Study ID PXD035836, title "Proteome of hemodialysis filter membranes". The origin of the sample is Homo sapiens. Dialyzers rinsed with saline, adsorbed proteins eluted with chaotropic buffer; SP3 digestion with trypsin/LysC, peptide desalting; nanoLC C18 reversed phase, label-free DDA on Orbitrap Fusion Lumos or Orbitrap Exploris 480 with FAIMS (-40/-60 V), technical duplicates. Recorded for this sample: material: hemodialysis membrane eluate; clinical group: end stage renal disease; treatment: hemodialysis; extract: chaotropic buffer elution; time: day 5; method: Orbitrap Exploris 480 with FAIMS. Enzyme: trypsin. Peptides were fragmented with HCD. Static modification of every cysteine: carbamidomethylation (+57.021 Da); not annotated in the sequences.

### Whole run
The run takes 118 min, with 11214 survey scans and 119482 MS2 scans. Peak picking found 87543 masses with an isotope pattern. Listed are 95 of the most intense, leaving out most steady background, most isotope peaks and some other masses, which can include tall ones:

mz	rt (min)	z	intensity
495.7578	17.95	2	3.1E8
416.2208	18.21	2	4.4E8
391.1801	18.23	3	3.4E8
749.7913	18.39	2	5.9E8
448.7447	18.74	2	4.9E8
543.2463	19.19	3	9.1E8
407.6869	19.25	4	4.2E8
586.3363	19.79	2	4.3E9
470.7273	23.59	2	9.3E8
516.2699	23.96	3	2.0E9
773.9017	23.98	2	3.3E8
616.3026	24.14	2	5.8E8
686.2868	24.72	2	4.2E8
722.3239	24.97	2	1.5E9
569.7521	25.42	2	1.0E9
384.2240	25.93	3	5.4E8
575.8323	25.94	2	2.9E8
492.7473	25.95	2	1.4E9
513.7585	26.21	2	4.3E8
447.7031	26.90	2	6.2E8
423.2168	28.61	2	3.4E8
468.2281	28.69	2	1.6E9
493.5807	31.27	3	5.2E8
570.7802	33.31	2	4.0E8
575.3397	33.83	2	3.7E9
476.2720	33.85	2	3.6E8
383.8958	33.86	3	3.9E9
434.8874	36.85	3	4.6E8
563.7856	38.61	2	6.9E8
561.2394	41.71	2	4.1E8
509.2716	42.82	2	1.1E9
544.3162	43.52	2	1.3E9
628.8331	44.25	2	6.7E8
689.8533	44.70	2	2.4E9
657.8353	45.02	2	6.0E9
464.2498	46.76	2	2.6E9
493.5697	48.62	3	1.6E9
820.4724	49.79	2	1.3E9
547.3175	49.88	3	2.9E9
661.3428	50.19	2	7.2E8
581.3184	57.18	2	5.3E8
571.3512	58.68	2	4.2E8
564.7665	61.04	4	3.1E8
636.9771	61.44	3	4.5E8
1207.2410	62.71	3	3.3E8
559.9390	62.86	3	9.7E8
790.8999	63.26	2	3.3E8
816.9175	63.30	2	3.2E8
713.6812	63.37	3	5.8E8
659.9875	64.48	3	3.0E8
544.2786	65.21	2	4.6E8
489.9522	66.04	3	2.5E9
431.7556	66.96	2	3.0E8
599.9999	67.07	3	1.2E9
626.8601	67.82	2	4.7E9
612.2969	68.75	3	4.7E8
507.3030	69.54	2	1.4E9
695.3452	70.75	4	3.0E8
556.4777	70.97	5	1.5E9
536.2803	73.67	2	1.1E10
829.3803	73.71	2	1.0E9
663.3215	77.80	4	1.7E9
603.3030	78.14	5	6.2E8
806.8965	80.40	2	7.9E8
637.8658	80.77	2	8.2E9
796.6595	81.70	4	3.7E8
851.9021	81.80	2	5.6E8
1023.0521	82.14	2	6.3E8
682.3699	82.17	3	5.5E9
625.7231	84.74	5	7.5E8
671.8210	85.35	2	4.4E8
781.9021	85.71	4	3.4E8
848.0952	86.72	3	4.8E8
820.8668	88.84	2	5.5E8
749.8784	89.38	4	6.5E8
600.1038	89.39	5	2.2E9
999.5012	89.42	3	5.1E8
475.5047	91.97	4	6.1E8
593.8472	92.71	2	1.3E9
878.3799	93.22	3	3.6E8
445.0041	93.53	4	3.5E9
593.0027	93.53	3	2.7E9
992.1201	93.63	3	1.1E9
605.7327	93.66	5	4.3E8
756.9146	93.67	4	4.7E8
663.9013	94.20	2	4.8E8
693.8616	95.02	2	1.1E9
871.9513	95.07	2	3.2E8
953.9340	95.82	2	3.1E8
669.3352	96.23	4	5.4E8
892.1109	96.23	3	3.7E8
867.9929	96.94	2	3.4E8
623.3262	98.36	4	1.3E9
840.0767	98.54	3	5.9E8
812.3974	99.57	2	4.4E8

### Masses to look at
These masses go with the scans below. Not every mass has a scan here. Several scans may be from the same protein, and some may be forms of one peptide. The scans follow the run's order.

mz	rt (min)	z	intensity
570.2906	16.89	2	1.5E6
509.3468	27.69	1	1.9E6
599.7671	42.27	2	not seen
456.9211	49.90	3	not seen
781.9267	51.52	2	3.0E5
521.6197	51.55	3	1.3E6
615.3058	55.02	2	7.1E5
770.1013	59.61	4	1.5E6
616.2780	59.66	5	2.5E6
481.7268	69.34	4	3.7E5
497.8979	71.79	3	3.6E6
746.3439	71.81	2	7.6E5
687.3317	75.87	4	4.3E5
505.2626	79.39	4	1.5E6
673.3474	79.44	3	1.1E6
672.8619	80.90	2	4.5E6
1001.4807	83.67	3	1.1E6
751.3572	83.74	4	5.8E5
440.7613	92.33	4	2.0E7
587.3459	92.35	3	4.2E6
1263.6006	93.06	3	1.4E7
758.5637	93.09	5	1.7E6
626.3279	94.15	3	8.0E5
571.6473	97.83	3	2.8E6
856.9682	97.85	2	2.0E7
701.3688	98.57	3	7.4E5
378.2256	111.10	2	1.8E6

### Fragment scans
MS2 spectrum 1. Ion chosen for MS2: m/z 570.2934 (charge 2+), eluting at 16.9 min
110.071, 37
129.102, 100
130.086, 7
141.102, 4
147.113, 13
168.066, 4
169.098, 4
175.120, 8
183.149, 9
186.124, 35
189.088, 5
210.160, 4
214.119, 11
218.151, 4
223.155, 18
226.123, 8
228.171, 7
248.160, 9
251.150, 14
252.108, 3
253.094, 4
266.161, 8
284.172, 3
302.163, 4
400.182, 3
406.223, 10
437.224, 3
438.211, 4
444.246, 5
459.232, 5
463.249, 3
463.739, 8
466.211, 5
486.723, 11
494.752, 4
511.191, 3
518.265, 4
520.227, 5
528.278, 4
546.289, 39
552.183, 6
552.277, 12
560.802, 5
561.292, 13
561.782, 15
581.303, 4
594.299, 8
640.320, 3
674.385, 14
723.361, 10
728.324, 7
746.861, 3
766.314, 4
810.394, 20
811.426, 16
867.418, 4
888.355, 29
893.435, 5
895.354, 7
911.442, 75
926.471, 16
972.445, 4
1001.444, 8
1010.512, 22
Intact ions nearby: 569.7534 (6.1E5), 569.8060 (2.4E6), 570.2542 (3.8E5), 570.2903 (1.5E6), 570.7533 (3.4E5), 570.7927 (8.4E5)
Annotation: H immonium at 110.071; y1-H2O at 129.102; y1-NH3 at 130.086; y1 at 147.113; a2 at 186.124; b2 at 214.119; y2 at 248.160; int. PSNT at 400.182; y7++ at 406.223; y8++ at 463.739; y5-H2O at 528.278; y5 at 546.289; prec-H2O++ at 561.292; prec-NH3++ at 561.782; b5 at 594.299; y6 at 674.385; y8 at 926.471
Candidates, best first:
1. NVDHKPSNTK (confident)

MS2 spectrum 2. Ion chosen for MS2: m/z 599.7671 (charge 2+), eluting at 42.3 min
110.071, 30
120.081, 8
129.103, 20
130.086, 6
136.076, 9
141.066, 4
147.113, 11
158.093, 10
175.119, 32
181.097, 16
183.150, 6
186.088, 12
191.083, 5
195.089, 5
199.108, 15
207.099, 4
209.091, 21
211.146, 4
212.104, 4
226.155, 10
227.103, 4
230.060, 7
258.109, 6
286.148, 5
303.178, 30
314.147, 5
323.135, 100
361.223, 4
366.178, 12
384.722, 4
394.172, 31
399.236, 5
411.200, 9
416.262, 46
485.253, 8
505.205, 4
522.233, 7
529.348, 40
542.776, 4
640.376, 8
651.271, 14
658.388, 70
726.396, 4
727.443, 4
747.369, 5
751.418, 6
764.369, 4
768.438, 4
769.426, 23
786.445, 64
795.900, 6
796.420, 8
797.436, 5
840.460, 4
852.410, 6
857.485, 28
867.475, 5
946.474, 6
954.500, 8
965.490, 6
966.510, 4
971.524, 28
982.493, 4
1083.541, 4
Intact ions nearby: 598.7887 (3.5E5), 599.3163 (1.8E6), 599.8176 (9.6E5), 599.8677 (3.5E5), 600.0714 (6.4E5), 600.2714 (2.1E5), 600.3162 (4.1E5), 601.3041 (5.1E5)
Annotation: nothing assigned
Candidates, best first: no peptide assigned

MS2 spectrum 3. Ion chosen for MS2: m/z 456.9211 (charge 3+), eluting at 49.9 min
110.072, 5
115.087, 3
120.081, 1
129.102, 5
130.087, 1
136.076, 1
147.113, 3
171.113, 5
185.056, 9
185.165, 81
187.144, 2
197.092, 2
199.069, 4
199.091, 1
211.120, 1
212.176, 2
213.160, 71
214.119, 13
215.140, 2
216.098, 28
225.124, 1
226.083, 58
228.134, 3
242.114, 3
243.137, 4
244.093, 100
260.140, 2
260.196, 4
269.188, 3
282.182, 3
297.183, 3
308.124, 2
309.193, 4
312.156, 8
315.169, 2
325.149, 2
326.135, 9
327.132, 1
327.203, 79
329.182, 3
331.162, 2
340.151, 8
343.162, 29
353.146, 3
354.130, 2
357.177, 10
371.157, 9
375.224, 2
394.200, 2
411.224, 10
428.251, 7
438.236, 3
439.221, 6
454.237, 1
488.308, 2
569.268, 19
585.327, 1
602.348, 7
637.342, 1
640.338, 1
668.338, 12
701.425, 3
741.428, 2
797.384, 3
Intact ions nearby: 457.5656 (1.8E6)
Annotation: y1-H2O at 129.102; y1-NH3 at 130.087; y1 at 147.113; b2-NH3 at 211.120; y2 at 260.196; y3 at 375.224; b4 at 454.237; y4 at 488.308; b5 at 569.268; y5-NH3 at 585.327; y5 at 602.348; a6 at 640.338; b6 at 668.338; y6 at 701.425
Candidates, best first:
1. ARPEDVVNLDLK (fairly confident)

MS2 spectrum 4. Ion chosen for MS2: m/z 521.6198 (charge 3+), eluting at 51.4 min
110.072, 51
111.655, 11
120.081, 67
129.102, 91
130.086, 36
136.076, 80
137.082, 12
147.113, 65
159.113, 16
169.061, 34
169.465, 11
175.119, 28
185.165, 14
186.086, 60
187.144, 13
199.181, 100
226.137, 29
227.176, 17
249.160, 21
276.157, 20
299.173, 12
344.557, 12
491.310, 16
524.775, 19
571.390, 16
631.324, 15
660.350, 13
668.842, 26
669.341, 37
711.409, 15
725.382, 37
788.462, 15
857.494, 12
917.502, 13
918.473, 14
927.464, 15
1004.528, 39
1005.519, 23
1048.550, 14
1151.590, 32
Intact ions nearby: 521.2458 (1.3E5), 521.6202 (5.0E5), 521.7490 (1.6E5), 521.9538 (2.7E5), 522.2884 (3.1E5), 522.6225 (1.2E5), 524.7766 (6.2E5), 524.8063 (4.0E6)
Annotation: F immonium at 120.081; y1-H2O at 129.102; y1-NH3 at 130.086; y1 at 147.113; int. GQ at 186.086; a2 at 199.181; b2 at 227.176; y2 at 276.157; int. LGQ at 299.173; y11-H2O++ at 631.324; y6 at 660.350; y12++ at 668.842; y12++ isotope at 669.341; y13++ at 725.382; y7 at 788.462; y8 at 917.502; y9 at 1004.528; y10 at 1151.590
Candidates, best first:
1. LLGQFSEKELAAEK (confident)

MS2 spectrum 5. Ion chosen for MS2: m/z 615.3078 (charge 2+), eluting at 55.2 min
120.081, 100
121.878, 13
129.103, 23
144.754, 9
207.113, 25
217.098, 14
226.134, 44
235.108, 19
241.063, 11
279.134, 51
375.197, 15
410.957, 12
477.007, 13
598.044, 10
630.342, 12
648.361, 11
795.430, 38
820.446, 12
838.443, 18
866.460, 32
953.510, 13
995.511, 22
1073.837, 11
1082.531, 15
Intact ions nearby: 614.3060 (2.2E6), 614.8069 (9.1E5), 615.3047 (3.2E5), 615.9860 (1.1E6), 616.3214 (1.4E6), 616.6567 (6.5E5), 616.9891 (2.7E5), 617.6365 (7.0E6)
Annotation: F immonium at 120.081; y1-H2O at 129.103; a2 at 207.113; b2-H2O at 217.098; b2 at 235.108; y6-H2O at 630.342; y6 at 648.361; y7 at 795.430; y8 at 866.460; y9 at 995.511; y10 at 1082.531
Candidates, best first:
1. FSEAFETTLGK (confident)

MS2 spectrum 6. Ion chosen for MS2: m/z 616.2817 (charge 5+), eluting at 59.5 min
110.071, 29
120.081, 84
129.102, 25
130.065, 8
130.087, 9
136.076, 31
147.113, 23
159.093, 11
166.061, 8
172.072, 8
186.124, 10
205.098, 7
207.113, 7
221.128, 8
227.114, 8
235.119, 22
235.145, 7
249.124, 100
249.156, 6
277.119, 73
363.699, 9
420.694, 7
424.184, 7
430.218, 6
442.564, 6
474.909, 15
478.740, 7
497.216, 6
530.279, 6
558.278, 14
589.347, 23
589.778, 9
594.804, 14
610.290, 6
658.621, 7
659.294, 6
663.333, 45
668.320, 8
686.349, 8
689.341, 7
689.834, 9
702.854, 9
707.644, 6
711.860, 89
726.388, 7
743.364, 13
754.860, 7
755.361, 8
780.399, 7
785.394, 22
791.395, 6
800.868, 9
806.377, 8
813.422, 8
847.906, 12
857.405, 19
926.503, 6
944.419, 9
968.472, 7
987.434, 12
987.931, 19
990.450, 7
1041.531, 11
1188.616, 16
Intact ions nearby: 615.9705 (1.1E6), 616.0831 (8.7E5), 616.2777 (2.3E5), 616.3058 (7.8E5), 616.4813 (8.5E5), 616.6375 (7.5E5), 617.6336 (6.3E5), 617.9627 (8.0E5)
Annotation: nothing assigned
Candidates, best first: unassigned

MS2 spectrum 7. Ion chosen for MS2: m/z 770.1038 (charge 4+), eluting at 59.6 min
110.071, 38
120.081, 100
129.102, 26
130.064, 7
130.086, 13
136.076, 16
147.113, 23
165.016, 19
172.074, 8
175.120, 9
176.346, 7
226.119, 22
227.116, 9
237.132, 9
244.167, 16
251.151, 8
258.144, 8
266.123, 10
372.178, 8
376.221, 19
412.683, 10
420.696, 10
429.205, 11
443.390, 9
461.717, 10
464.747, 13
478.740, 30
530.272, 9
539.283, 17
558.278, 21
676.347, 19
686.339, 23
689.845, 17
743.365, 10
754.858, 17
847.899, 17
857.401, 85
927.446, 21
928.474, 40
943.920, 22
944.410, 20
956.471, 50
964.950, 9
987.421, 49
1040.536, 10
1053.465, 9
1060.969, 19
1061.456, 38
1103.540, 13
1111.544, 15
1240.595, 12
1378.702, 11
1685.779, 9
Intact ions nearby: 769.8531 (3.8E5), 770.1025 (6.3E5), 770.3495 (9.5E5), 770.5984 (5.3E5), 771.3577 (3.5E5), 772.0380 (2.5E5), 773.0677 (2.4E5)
Annotation: H immonium at 110.071; F immonium at 120.081; y1-H2O at 129.102; y1-NH3 at 130.086; Y immonium at 136.076; y1 at 147.113; int. GN at 172.074; y5+++ at 226.119; b2-NH3 at 227.116; int. LH at 251.151; y2-NH3 at 258.144; y3 at 376.221; b7-H2O++ at 420.696; y4 at 539.283; b4 at 558.278; y5 at 676.347; y7 at 927.446; y15++ at 943.920; y16++ at 987.421; y8 at 1040.536; y17++ at 1060.969; y10 at 1240.595
Candidates, best first:
1. SRWQEGNVFSCSVM[Oxidation]H[Oxidation]EALHNHYTQK (leaning)

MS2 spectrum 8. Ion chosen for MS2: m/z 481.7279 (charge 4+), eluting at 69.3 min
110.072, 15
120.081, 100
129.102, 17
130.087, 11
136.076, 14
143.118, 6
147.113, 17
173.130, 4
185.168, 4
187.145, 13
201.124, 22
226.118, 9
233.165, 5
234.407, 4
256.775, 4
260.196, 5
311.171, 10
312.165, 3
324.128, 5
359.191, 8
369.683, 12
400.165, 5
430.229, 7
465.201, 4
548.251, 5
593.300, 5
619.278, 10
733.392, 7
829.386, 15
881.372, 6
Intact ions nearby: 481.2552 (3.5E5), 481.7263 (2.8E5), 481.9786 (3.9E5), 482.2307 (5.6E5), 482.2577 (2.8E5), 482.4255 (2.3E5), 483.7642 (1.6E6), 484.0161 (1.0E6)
Annotation: H immonium at 110.072; F immonium at 120.081; y1-H2O at 129.102; y1-NH3 at 130.087; y1 at 147.113; int. DHA at 324.128; y3 at 359.191; y4 at 430.229; b4 at 548.251; b5 at 619.278; y7 at 829.386; b7 at 881.372
Candidates, best first:
1. FERDAFDTLFDHAPDK (fairly confident)

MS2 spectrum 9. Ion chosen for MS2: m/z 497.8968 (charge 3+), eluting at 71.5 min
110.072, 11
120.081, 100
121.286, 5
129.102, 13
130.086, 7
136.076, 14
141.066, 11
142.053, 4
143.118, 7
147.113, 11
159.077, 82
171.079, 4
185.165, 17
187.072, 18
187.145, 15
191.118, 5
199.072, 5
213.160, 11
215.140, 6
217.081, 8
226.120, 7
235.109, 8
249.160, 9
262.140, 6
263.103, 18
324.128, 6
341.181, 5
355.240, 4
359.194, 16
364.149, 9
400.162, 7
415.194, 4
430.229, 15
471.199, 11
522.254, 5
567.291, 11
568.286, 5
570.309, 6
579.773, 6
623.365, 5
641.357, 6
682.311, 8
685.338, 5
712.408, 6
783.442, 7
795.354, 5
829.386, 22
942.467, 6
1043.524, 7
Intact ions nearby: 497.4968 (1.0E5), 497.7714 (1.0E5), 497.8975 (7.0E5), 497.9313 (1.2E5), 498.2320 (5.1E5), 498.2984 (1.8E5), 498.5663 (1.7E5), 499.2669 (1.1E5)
Compared with scan 8, this peptide measures about 432.21 Da lighter. Shared peaks include scan 8's y1, y3, y4 and y7.
Annotation: H immonium at 110.072; F immonium at 120.081; y1-H2O at 129.102; y1-NH3 at 130.086; y1 at 147.113; a2 at 159.077; b2 at 187.072; int. TL-CO at 187.145; int. DT-H2O at 199.072; int. TL at 215.140; int. DT at 217.081; int. FD-CO at 235.109; y2 at 262.140; int. FD at 263.103; y3-H2O at 341.181; y3 at 359.194; int. FDT at 364.149; int. FDH at 400.162; y7++ at 415.194; y4 at 430.229; int. FDHA at 471.199; y9++ at 522.254; y5 at 567.291; y10++ at 579.773; y6 at 682.311; y7 at 829.386; y8 at 942.467; y9 at 1043.524
Candidates, best first:
1. DAFDTLFDHAPDK (confident)

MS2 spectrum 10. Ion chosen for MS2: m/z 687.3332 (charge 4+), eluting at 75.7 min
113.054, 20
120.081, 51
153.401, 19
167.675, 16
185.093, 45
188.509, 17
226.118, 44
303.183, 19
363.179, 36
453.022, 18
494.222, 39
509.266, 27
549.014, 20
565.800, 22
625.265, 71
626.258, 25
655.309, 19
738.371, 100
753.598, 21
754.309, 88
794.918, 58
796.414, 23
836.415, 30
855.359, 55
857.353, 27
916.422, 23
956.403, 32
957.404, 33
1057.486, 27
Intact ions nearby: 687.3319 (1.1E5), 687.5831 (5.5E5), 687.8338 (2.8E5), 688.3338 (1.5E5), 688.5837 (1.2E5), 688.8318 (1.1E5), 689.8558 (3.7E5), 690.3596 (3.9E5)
Annotation: y3 at 363.179; y4 at 494.222; b9++ at 509.266; b10++ at 565.800; y5 at 625.265; b13++ at 738.371; y6 at 754.309; b14++ at 794.918; b15-H2O++ at 836.415; y7 at 855.359; y8 at 956.403; y8 isotope at 957.404
Candidates, best first:
1. REGLLHSSHISEELTTTTEMMMGR (fairly confident)

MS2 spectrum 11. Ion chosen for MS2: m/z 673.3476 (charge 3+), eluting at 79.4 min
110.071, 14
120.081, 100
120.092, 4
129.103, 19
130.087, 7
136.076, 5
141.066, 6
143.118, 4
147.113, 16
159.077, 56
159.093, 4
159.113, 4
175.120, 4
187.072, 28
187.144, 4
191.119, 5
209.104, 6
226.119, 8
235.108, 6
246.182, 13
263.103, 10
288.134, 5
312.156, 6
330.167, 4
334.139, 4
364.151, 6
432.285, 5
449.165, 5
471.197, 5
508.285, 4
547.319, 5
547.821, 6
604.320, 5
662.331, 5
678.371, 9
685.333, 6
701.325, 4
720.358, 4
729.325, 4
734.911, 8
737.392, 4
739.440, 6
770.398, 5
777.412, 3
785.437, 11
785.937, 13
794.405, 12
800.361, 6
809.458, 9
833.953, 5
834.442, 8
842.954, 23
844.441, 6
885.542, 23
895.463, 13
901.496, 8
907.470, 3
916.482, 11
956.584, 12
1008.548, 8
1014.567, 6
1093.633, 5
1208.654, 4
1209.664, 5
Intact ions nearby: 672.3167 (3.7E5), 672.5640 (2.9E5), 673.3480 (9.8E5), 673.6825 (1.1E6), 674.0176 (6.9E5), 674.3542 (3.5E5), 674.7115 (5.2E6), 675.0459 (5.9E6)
Compared with scan 9, the neutral mass is about 526.35 Da heavier. Recurring here: that scan's b2 and y1. Shifted by that mass, divided by the ion's charge: scan 9's y3 to 885.542 (y8 here), y4 to 956.584 (y9 here), y5 to 1093.633 (y10 here), y6 to 1208.654 (y11 here), y7++ to 678.371 (y12++ here).
Annotation: H immonium at 110.071; F immonium at 120.081; y1-H2O at 129.103; y1-NH3 at 130.087; y1 at 147.113; a2 at 159.077; b2 at 187.072; int. HA at 209.104; int. FD-CO at 235.108; y2 at 246.182; int. FD at 263.103; int. DTL-H2O at 312.156; int. DTL at 330.167; b3 at 334.139; int. FDT at 364.151; y4 at 432.285; b4 at 449.165; int. FDHA at 471.197; y10++ at 547.319; y10++ isotope at 547.821; y12++ at 678.371; y13++ at 734.911; y14++ at 785.437; y14++ isotope at 785.937; y15-H2O++ at 833.953; y15-NH3++ at 834.442; y15++ at 842.954; y8 at 885.542; y16-H2O++ at 907.470; y16++ at 916.482; y9 at 956.584; y10 at 1093.633; y11 at 1208.654; y11 isotope at 1209.664
Candidates, best first:
1. DAFDTLFDHAPDKLSVVK (confident)

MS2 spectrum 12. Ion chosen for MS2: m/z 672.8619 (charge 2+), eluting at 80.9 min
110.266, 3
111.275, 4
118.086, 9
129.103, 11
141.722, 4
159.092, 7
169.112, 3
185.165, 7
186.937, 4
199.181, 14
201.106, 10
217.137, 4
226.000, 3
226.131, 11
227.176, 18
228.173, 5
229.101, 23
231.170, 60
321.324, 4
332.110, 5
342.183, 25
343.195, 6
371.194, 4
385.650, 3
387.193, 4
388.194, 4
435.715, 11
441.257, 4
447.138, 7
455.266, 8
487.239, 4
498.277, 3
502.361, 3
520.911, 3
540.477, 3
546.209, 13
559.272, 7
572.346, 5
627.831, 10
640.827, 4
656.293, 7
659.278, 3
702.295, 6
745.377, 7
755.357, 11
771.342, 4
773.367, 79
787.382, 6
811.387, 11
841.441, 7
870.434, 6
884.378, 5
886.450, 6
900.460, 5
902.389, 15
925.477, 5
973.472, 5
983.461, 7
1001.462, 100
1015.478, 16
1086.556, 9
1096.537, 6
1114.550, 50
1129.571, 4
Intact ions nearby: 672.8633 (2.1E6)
Annotation: y1 at 118.086; int. IL-CO at 199.181; int. PM-CO at 201.106; int. IL at 227.176; b2 at 228.173; int. PM at 229.101; y2 at 231.170; int. DTD at 332.110; int. PMI at 342.183; b3 at 343.195; b7++ at 387.193; b8++ at 435.715; int. VPMI at 441.257; int. DTDD at 447.138; int. PMIL at 455.266; b5 at 559.272; y5 at 572.346; b6-H2O at 656.293; a7 at 745.377; b7-H2O at 755.357; b7 at 773.367; b8 at 870.434; a9 at 973.472; b9-H2O at 983.461; b9 at 1001.462; a10 at 1086.556; b10-H2O at 1096.537; b10 at 1114.550
Candidates, best first:
1. VKDTDDVPMILV (confident)

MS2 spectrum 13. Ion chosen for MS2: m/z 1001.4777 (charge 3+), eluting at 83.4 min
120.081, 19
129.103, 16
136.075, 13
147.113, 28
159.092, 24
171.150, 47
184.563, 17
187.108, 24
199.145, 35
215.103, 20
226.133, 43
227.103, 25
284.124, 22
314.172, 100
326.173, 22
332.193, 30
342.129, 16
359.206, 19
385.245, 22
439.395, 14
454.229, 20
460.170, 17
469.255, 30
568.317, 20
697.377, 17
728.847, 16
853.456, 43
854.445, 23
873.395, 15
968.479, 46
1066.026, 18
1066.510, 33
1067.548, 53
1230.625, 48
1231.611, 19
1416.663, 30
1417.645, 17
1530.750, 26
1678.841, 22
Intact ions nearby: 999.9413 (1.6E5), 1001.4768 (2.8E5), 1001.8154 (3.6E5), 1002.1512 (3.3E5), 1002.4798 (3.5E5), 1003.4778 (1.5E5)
Annotation: F immonium at 120.081; y1-H2O at 129.103; Y immonium at 136.075; y1 at 147.113; W immonium at 159.092; a2 at 171.150; int. VS at 187.108; b2 at 199.145; int. VD at 215.103; int. PE at 227.103; b3 at 314.172; int. PEV at 326.173; y3 at 332.193; int. EDP at 342.129; int. PEVQ at 454.229; int. SQED at 460.170; y4 at 469.255; y5 at 568.317; y6 at 697.377; y8 at 853.456; y9 at 968.479; y18++ at 1066.026; y10 at 1067.548; y11 at 1230.625; y13 at 1530.750
Candidates, best first:
1. VVDVSQEDPEVQFNWYVDGVEVHNAK (confident)

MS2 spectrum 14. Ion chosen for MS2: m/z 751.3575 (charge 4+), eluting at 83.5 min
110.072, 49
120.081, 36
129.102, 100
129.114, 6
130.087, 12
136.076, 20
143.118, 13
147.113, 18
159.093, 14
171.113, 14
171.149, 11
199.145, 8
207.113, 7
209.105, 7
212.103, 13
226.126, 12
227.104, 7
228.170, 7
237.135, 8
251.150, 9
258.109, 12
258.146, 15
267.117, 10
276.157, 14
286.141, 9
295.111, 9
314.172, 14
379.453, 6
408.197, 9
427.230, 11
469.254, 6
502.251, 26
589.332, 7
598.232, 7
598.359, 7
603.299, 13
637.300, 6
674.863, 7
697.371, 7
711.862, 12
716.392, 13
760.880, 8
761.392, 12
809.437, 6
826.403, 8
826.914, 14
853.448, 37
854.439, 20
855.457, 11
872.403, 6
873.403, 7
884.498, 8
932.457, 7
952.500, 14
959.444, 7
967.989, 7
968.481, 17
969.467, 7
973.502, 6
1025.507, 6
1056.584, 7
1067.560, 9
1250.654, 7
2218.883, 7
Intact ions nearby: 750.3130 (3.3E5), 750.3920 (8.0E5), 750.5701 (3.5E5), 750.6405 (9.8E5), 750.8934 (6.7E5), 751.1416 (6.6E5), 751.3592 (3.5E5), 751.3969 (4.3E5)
Same neutral mass as scan 13, in a different charge state and at about the same time. The peaks in common include that scan's b2, b3, y1, y4, y6, y8, y9 and y10.
Annotation: H immonium at 110.072; F immonium at 120.081; y1-H2O at 129.102; y1-NH3 at 130.087; Y immonium at 136.076; y1 at 147.113; W immonium at 159.093; a2 at 171.149; b2 at 199.145; int. GVE at 286.141; b3 at 314.172; y8++ at 427.230; y4 at 469.254; y6 at 697.371; y8 at 853.448; b8 at 872.403; b8 isotope at 873.403; y9 at 968.481; b9 at 969.467; y10 at 1067.560
Candidates, best first:
1. VVDVSQEDPEVQFNWYVDGVEVHNAK (fairly confident)

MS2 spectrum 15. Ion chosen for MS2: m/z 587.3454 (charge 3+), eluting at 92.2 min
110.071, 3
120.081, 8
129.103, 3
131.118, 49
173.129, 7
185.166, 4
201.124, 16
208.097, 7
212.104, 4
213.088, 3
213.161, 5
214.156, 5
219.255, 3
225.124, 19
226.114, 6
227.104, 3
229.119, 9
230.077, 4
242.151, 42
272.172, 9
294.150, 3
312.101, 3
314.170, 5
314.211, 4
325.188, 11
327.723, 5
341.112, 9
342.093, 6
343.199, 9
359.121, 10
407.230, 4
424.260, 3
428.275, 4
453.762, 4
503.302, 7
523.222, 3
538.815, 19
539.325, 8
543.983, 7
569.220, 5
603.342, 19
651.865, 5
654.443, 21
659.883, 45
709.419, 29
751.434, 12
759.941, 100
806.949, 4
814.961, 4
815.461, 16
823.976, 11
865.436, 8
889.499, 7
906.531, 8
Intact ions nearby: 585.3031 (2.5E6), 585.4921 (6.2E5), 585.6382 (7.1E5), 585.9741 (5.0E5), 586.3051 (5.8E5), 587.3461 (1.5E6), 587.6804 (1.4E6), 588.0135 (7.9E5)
Annotation: H immonium at 110.071; int. TV-CO at 173.129; int. VL-CO at 185.166; int. TV at 201.124; int. VL at 213.161; a2 at 214.156; b2-NH3 at 225.124; int. DL at 229.119; b2 at 242.151; y2 at 272.172; int. LEA at 314.170; b3-H2O at 325.188; y5++ at 327.723; b3 at 343.199; b4-H2O at 424.260; y3 at 428.275; y7++ at 453.762; y8++ at 503.302; y9++ at 538.815; y10++ at 603.342; y5 at 654.443; y11++ at 659.883; y12++ at 709.419; y13-NH3++ at 751.434; y13++ at 759.941; y14-H2O++ at 814.961; y14-NH3++ at 815.461; y14++ at 823.976; y7-NH3 at 889.499; y7 at 906.531
Candidates, best first:
1. LQTVLEAVHDLLRPR (confident)

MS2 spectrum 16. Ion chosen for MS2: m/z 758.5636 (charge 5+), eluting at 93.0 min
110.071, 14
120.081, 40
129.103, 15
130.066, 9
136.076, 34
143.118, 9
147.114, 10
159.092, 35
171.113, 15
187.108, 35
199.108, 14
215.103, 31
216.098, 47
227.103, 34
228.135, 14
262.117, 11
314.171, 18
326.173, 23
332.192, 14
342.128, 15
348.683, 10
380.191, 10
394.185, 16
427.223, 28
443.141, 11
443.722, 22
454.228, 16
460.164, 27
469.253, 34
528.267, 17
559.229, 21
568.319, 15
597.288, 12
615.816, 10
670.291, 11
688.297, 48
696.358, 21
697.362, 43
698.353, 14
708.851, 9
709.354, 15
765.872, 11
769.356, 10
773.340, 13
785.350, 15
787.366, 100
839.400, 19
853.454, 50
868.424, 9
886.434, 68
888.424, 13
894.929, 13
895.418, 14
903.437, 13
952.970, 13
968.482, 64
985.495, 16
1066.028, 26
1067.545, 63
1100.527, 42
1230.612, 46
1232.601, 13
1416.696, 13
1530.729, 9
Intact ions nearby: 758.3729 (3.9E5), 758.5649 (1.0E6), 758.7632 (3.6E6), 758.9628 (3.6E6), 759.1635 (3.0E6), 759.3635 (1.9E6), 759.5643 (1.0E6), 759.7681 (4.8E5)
Relative to scan 13, this peptide measures about 786.37 Da heavier. Shared peaks include that scan's y5, y6, y8, y9, y10, y11, y13 and y18++. Moved by the same mass: that scan's b2 to 985.495 (b9 here), b3 to 1100.527 (b10 here).
Annotation: H immonium at 110.071; F immonium at 120.081; y1-H2O at 129.103; Y immonium at 136.076; y1 at 147.114; W immonium at 159.092; a2 at 171.113; int. VS at 187.108; b2 at 199.108; int. VD at 215.103; int. SQ at 216.098; int. PE at 227.103; int. VQ at 228.135; int. FN at 262.117; int. VVD at 314.171; int. PEV at 326.173; y3 at 332.192; int. EDP at 342.128; b4 at 427.223; int. PEVQ at 454.228; y4 at 469.253; b5 at 528.267; y5 at 568.319; y11++ at 615.816; b6-H2O at 670.291; b6 at 688.297; y6 at 697.362; y12++ at 708.851; y12++ isotope at 709.354; y13++ at 765.872; b7-H2O at 769.356; b7 at 787.366; y14++ at 839.400; y8 at 853.454; b8-H2O at 868.424; b8 at 886.434; y15-NH3++ at 894.929; y15++ at 903.437; y16++ at 952.970; y9 at 968.482; b9 at 985.495; y18++ at 1066.028; y10 at 1067.545; b10 at 1100.527; y11 at 1230.612; y12 at 1416.696; y13 at 1530.729
Candidates, best first:
1. TPEVTCVVVDVSQEDPEVQFNWYVDGVEVHNAK (confident)

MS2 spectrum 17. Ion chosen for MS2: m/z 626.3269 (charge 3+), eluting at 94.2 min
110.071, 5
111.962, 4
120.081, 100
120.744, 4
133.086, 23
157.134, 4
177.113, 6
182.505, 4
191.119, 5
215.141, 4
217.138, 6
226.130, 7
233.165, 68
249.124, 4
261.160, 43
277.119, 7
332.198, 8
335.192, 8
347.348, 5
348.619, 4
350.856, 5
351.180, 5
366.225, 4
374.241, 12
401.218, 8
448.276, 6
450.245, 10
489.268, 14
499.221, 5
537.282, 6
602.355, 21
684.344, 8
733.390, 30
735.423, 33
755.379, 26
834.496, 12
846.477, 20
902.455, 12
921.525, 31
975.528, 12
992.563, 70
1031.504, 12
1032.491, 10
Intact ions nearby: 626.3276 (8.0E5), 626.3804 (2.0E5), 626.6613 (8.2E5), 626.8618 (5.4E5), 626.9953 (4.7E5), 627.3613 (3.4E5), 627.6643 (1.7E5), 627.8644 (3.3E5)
Annotation: H immonium at 110.071; F immonium at 120.081; int. FE-CO at 249.124; int. FE at 277.119; b3 at 351.180; y4 at 374.241; b4 at 450.245; y5 at 489.268; b5 at 537.282; y6 at 602.355; b6 at 684.344; y7 at 733.390; b7 at 755.379; y8 at 846.477; b8 at 902.455; y9 at 975.528; b9 at 1031.504
Candidates, best first:
1. VHNVSFAFELMLDGGLK (confident)
Probable co-eluting peptide: FLASVSTVLTSK, 2+, precursor 626.86. Ions: b2 at 261.160; b3 at 332.198; y3 at 335.192; y4 at 448.276; y7 at 735.423; y8 at 834.496; y9 at 921.525; y10 at 992.563

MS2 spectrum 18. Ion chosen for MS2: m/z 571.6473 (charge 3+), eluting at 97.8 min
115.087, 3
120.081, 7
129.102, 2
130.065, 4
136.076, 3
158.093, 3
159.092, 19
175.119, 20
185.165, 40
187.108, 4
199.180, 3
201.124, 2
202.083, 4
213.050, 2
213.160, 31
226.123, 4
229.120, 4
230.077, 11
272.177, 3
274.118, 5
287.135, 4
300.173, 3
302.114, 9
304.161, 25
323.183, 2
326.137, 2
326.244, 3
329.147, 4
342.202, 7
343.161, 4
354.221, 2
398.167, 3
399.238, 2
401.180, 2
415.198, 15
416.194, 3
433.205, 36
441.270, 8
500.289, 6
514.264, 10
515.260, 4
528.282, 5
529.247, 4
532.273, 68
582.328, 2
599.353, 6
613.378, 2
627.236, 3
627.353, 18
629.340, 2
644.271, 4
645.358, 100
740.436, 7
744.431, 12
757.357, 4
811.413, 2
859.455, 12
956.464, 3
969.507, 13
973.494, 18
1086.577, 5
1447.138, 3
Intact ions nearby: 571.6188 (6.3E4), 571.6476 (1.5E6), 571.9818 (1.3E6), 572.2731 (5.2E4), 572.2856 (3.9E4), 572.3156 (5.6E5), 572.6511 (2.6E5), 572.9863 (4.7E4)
Annotation: y1-NH3 at 158.093; W immonium at 159.092; y1 at 175.119; a2 at 185.165; int. LD-CO at 201.124; int. ND-CO at 202.083; b2 at 213.160; int. LD at 229.120; int. ND at 230.077; int. WI-CO at 272.177; int. DW-CO at 274.118; y2-NH3 at 287.135; int. WI at 300.173; int. DW at 302.114; y2 at 304.161; y5++ at 323.183; b3 at 326.244; int. NDV at 329.147; int. LLD at 342.202; int. IND at 343.161; y3-H2O at 415.198; y3 at 433.205; b4 at 441.270; y4-H2O at 514.264; int. LLDW at 528.282; y4 at 532.273; a5 at 599.353; b5 at 627.353; y5 at 645.358; b6 at 740.436; y6 at 744.431; y7 at 859.455; y8-NH3 at 956.464; b8 at 969.507; y8 at 973.494; y9 at 1086.577
Candidates, best first:
1. VLLDWINDVLVEER (confident)

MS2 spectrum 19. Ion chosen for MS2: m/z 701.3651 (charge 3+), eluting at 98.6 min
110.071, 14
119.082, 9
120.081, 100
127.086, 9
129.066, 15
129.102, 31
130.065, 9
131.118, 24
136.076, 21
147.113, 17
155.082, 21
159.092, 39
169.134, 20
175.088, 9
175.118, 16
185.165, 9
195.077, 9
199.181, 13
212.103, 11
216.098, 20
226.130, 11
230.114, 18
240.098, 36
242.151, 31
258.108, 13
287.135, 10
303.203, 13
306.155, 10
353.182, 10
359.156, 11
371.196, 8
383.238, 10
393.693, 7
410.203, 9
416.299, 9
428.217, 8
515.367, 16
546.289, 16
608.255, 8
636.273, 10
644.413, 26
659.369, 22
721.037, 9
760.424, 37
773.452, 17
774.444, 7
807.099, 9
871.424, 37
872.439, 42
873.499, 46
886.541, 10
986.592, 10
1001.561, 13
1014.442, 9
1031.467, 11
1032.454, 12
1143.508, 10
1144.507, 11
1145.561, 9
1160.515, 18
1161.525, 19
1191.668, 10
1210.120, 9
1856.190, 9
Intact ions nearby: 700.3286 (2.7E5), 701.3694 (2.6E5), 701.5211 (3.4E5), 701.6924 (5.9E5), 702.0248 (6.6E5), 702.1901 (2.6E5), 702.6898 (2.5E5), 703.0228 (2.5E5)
Annotation: F immonium at 120.081; y1-H2O at 129.102; Y immonium at 136.076; y1 at 147.113; b2 at 216.098; b3 at 287.135; y3 at 303.203; y5 at 546.289; b6 at 636.273; y6 at 659.369; y7 at 760.424; y8 at 873.499; y9 at 986.592
Candidates, best first:
1. SQAYADYIGFILTLNEGVK (confident)

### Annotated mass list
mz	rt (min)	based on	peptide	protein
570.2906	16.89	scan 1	NVDHKPSNTK	IGHG4 (or a close relative)
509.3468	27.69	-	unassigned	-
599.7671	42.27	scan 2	unassigned	-
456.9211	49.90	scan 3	ARPEDVVNLDLK	PARVB
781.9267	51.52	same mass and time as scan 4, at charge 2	LLGQFSEKELAAEK	BLVRA
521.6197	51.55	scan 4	LLGQFSEKELAAEK	BLVRA
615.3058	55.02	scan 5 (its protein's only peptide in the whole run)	FSEAFETTLGK	SVEP1 (rests on one peptide)
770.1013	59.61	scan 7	SRWQEGNVFSCSVM[Oxidation]H[Oxidation]EALHNHYTQK (uncertain)	IGHG4, if the peptide is right
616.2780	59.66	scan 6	unassigned	-
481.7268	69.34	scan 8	FERDAFDTLFDHAPDK	PARVB
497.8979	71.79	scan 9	DAFDTLFDHAPDK	PARVB (or a close relative)
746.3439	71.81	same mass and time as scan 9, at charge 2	DAFDTLFDHAPDK	PARVB (or a close relative)
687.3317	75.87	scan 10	REGLLHSSHISEELTTTTEMMMGR	PARVB
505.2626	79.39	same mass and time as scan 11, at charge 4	DAFDTLFDHAPDKLSVVK	PARVB
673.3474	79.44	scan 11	DAFDTLFDHAPDKLSVVK	PARVB
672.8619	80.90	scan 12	VKDTDDVPMILV	RAP1B (or a close relative)
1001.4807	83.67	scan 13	VVDVSQEDPEVQFNWYVDGVEVHNAK	IGHG4
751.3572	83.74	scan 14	VVDVSQEDPEVQFNWYVDGVEVHNAK	IGHG4
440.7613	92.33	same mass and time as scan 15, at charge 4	LQTVLEAVHDLLRPR	PARVB
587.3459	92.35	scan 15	LQTVLEAVHDLLRPR	PARVB
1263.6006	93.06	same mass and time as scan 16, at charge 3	TPEVTCVVVDVSQEDPEVQFNWYVDGVEVHNAK	IGHG4
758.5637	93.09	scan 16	TPEVTCVVVDVSQEDPEVQFNWYVDGVEVHNAK	IGHG4
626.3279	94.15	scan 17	VHNVSFAFELMLDGGLK	PARVB
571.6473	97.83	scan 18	VLLDWINDVLVEER	PARVB
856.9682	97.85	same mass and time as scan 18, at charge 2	VLLDWINDVLVEER	PARVB
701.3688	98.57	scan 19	SQAYADYIGFILTLNEGVK	PTPA
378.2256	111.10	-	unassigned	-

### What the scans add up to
- Scans 1, 13, 14 and 16: 3 peptides of Immunoglobulin heavy constant gamma 4 (IGHG4, P01861). These scans cover residues 84-93 and 136-168 of its 396 residues. 1 of the peptides could also come from a close relative. Scan 7 may belong here too.
- Scans 3, 8, 9, 10, 11, 15, 17 and 18: 8 peptides of Beta-parvin (PARVB, Q9HBI1). These scans cover residues 92-105, 149-163, 213-257, 316-332 and 336-347 of its 364 residues. 1 of the peptides could also come from a close relative.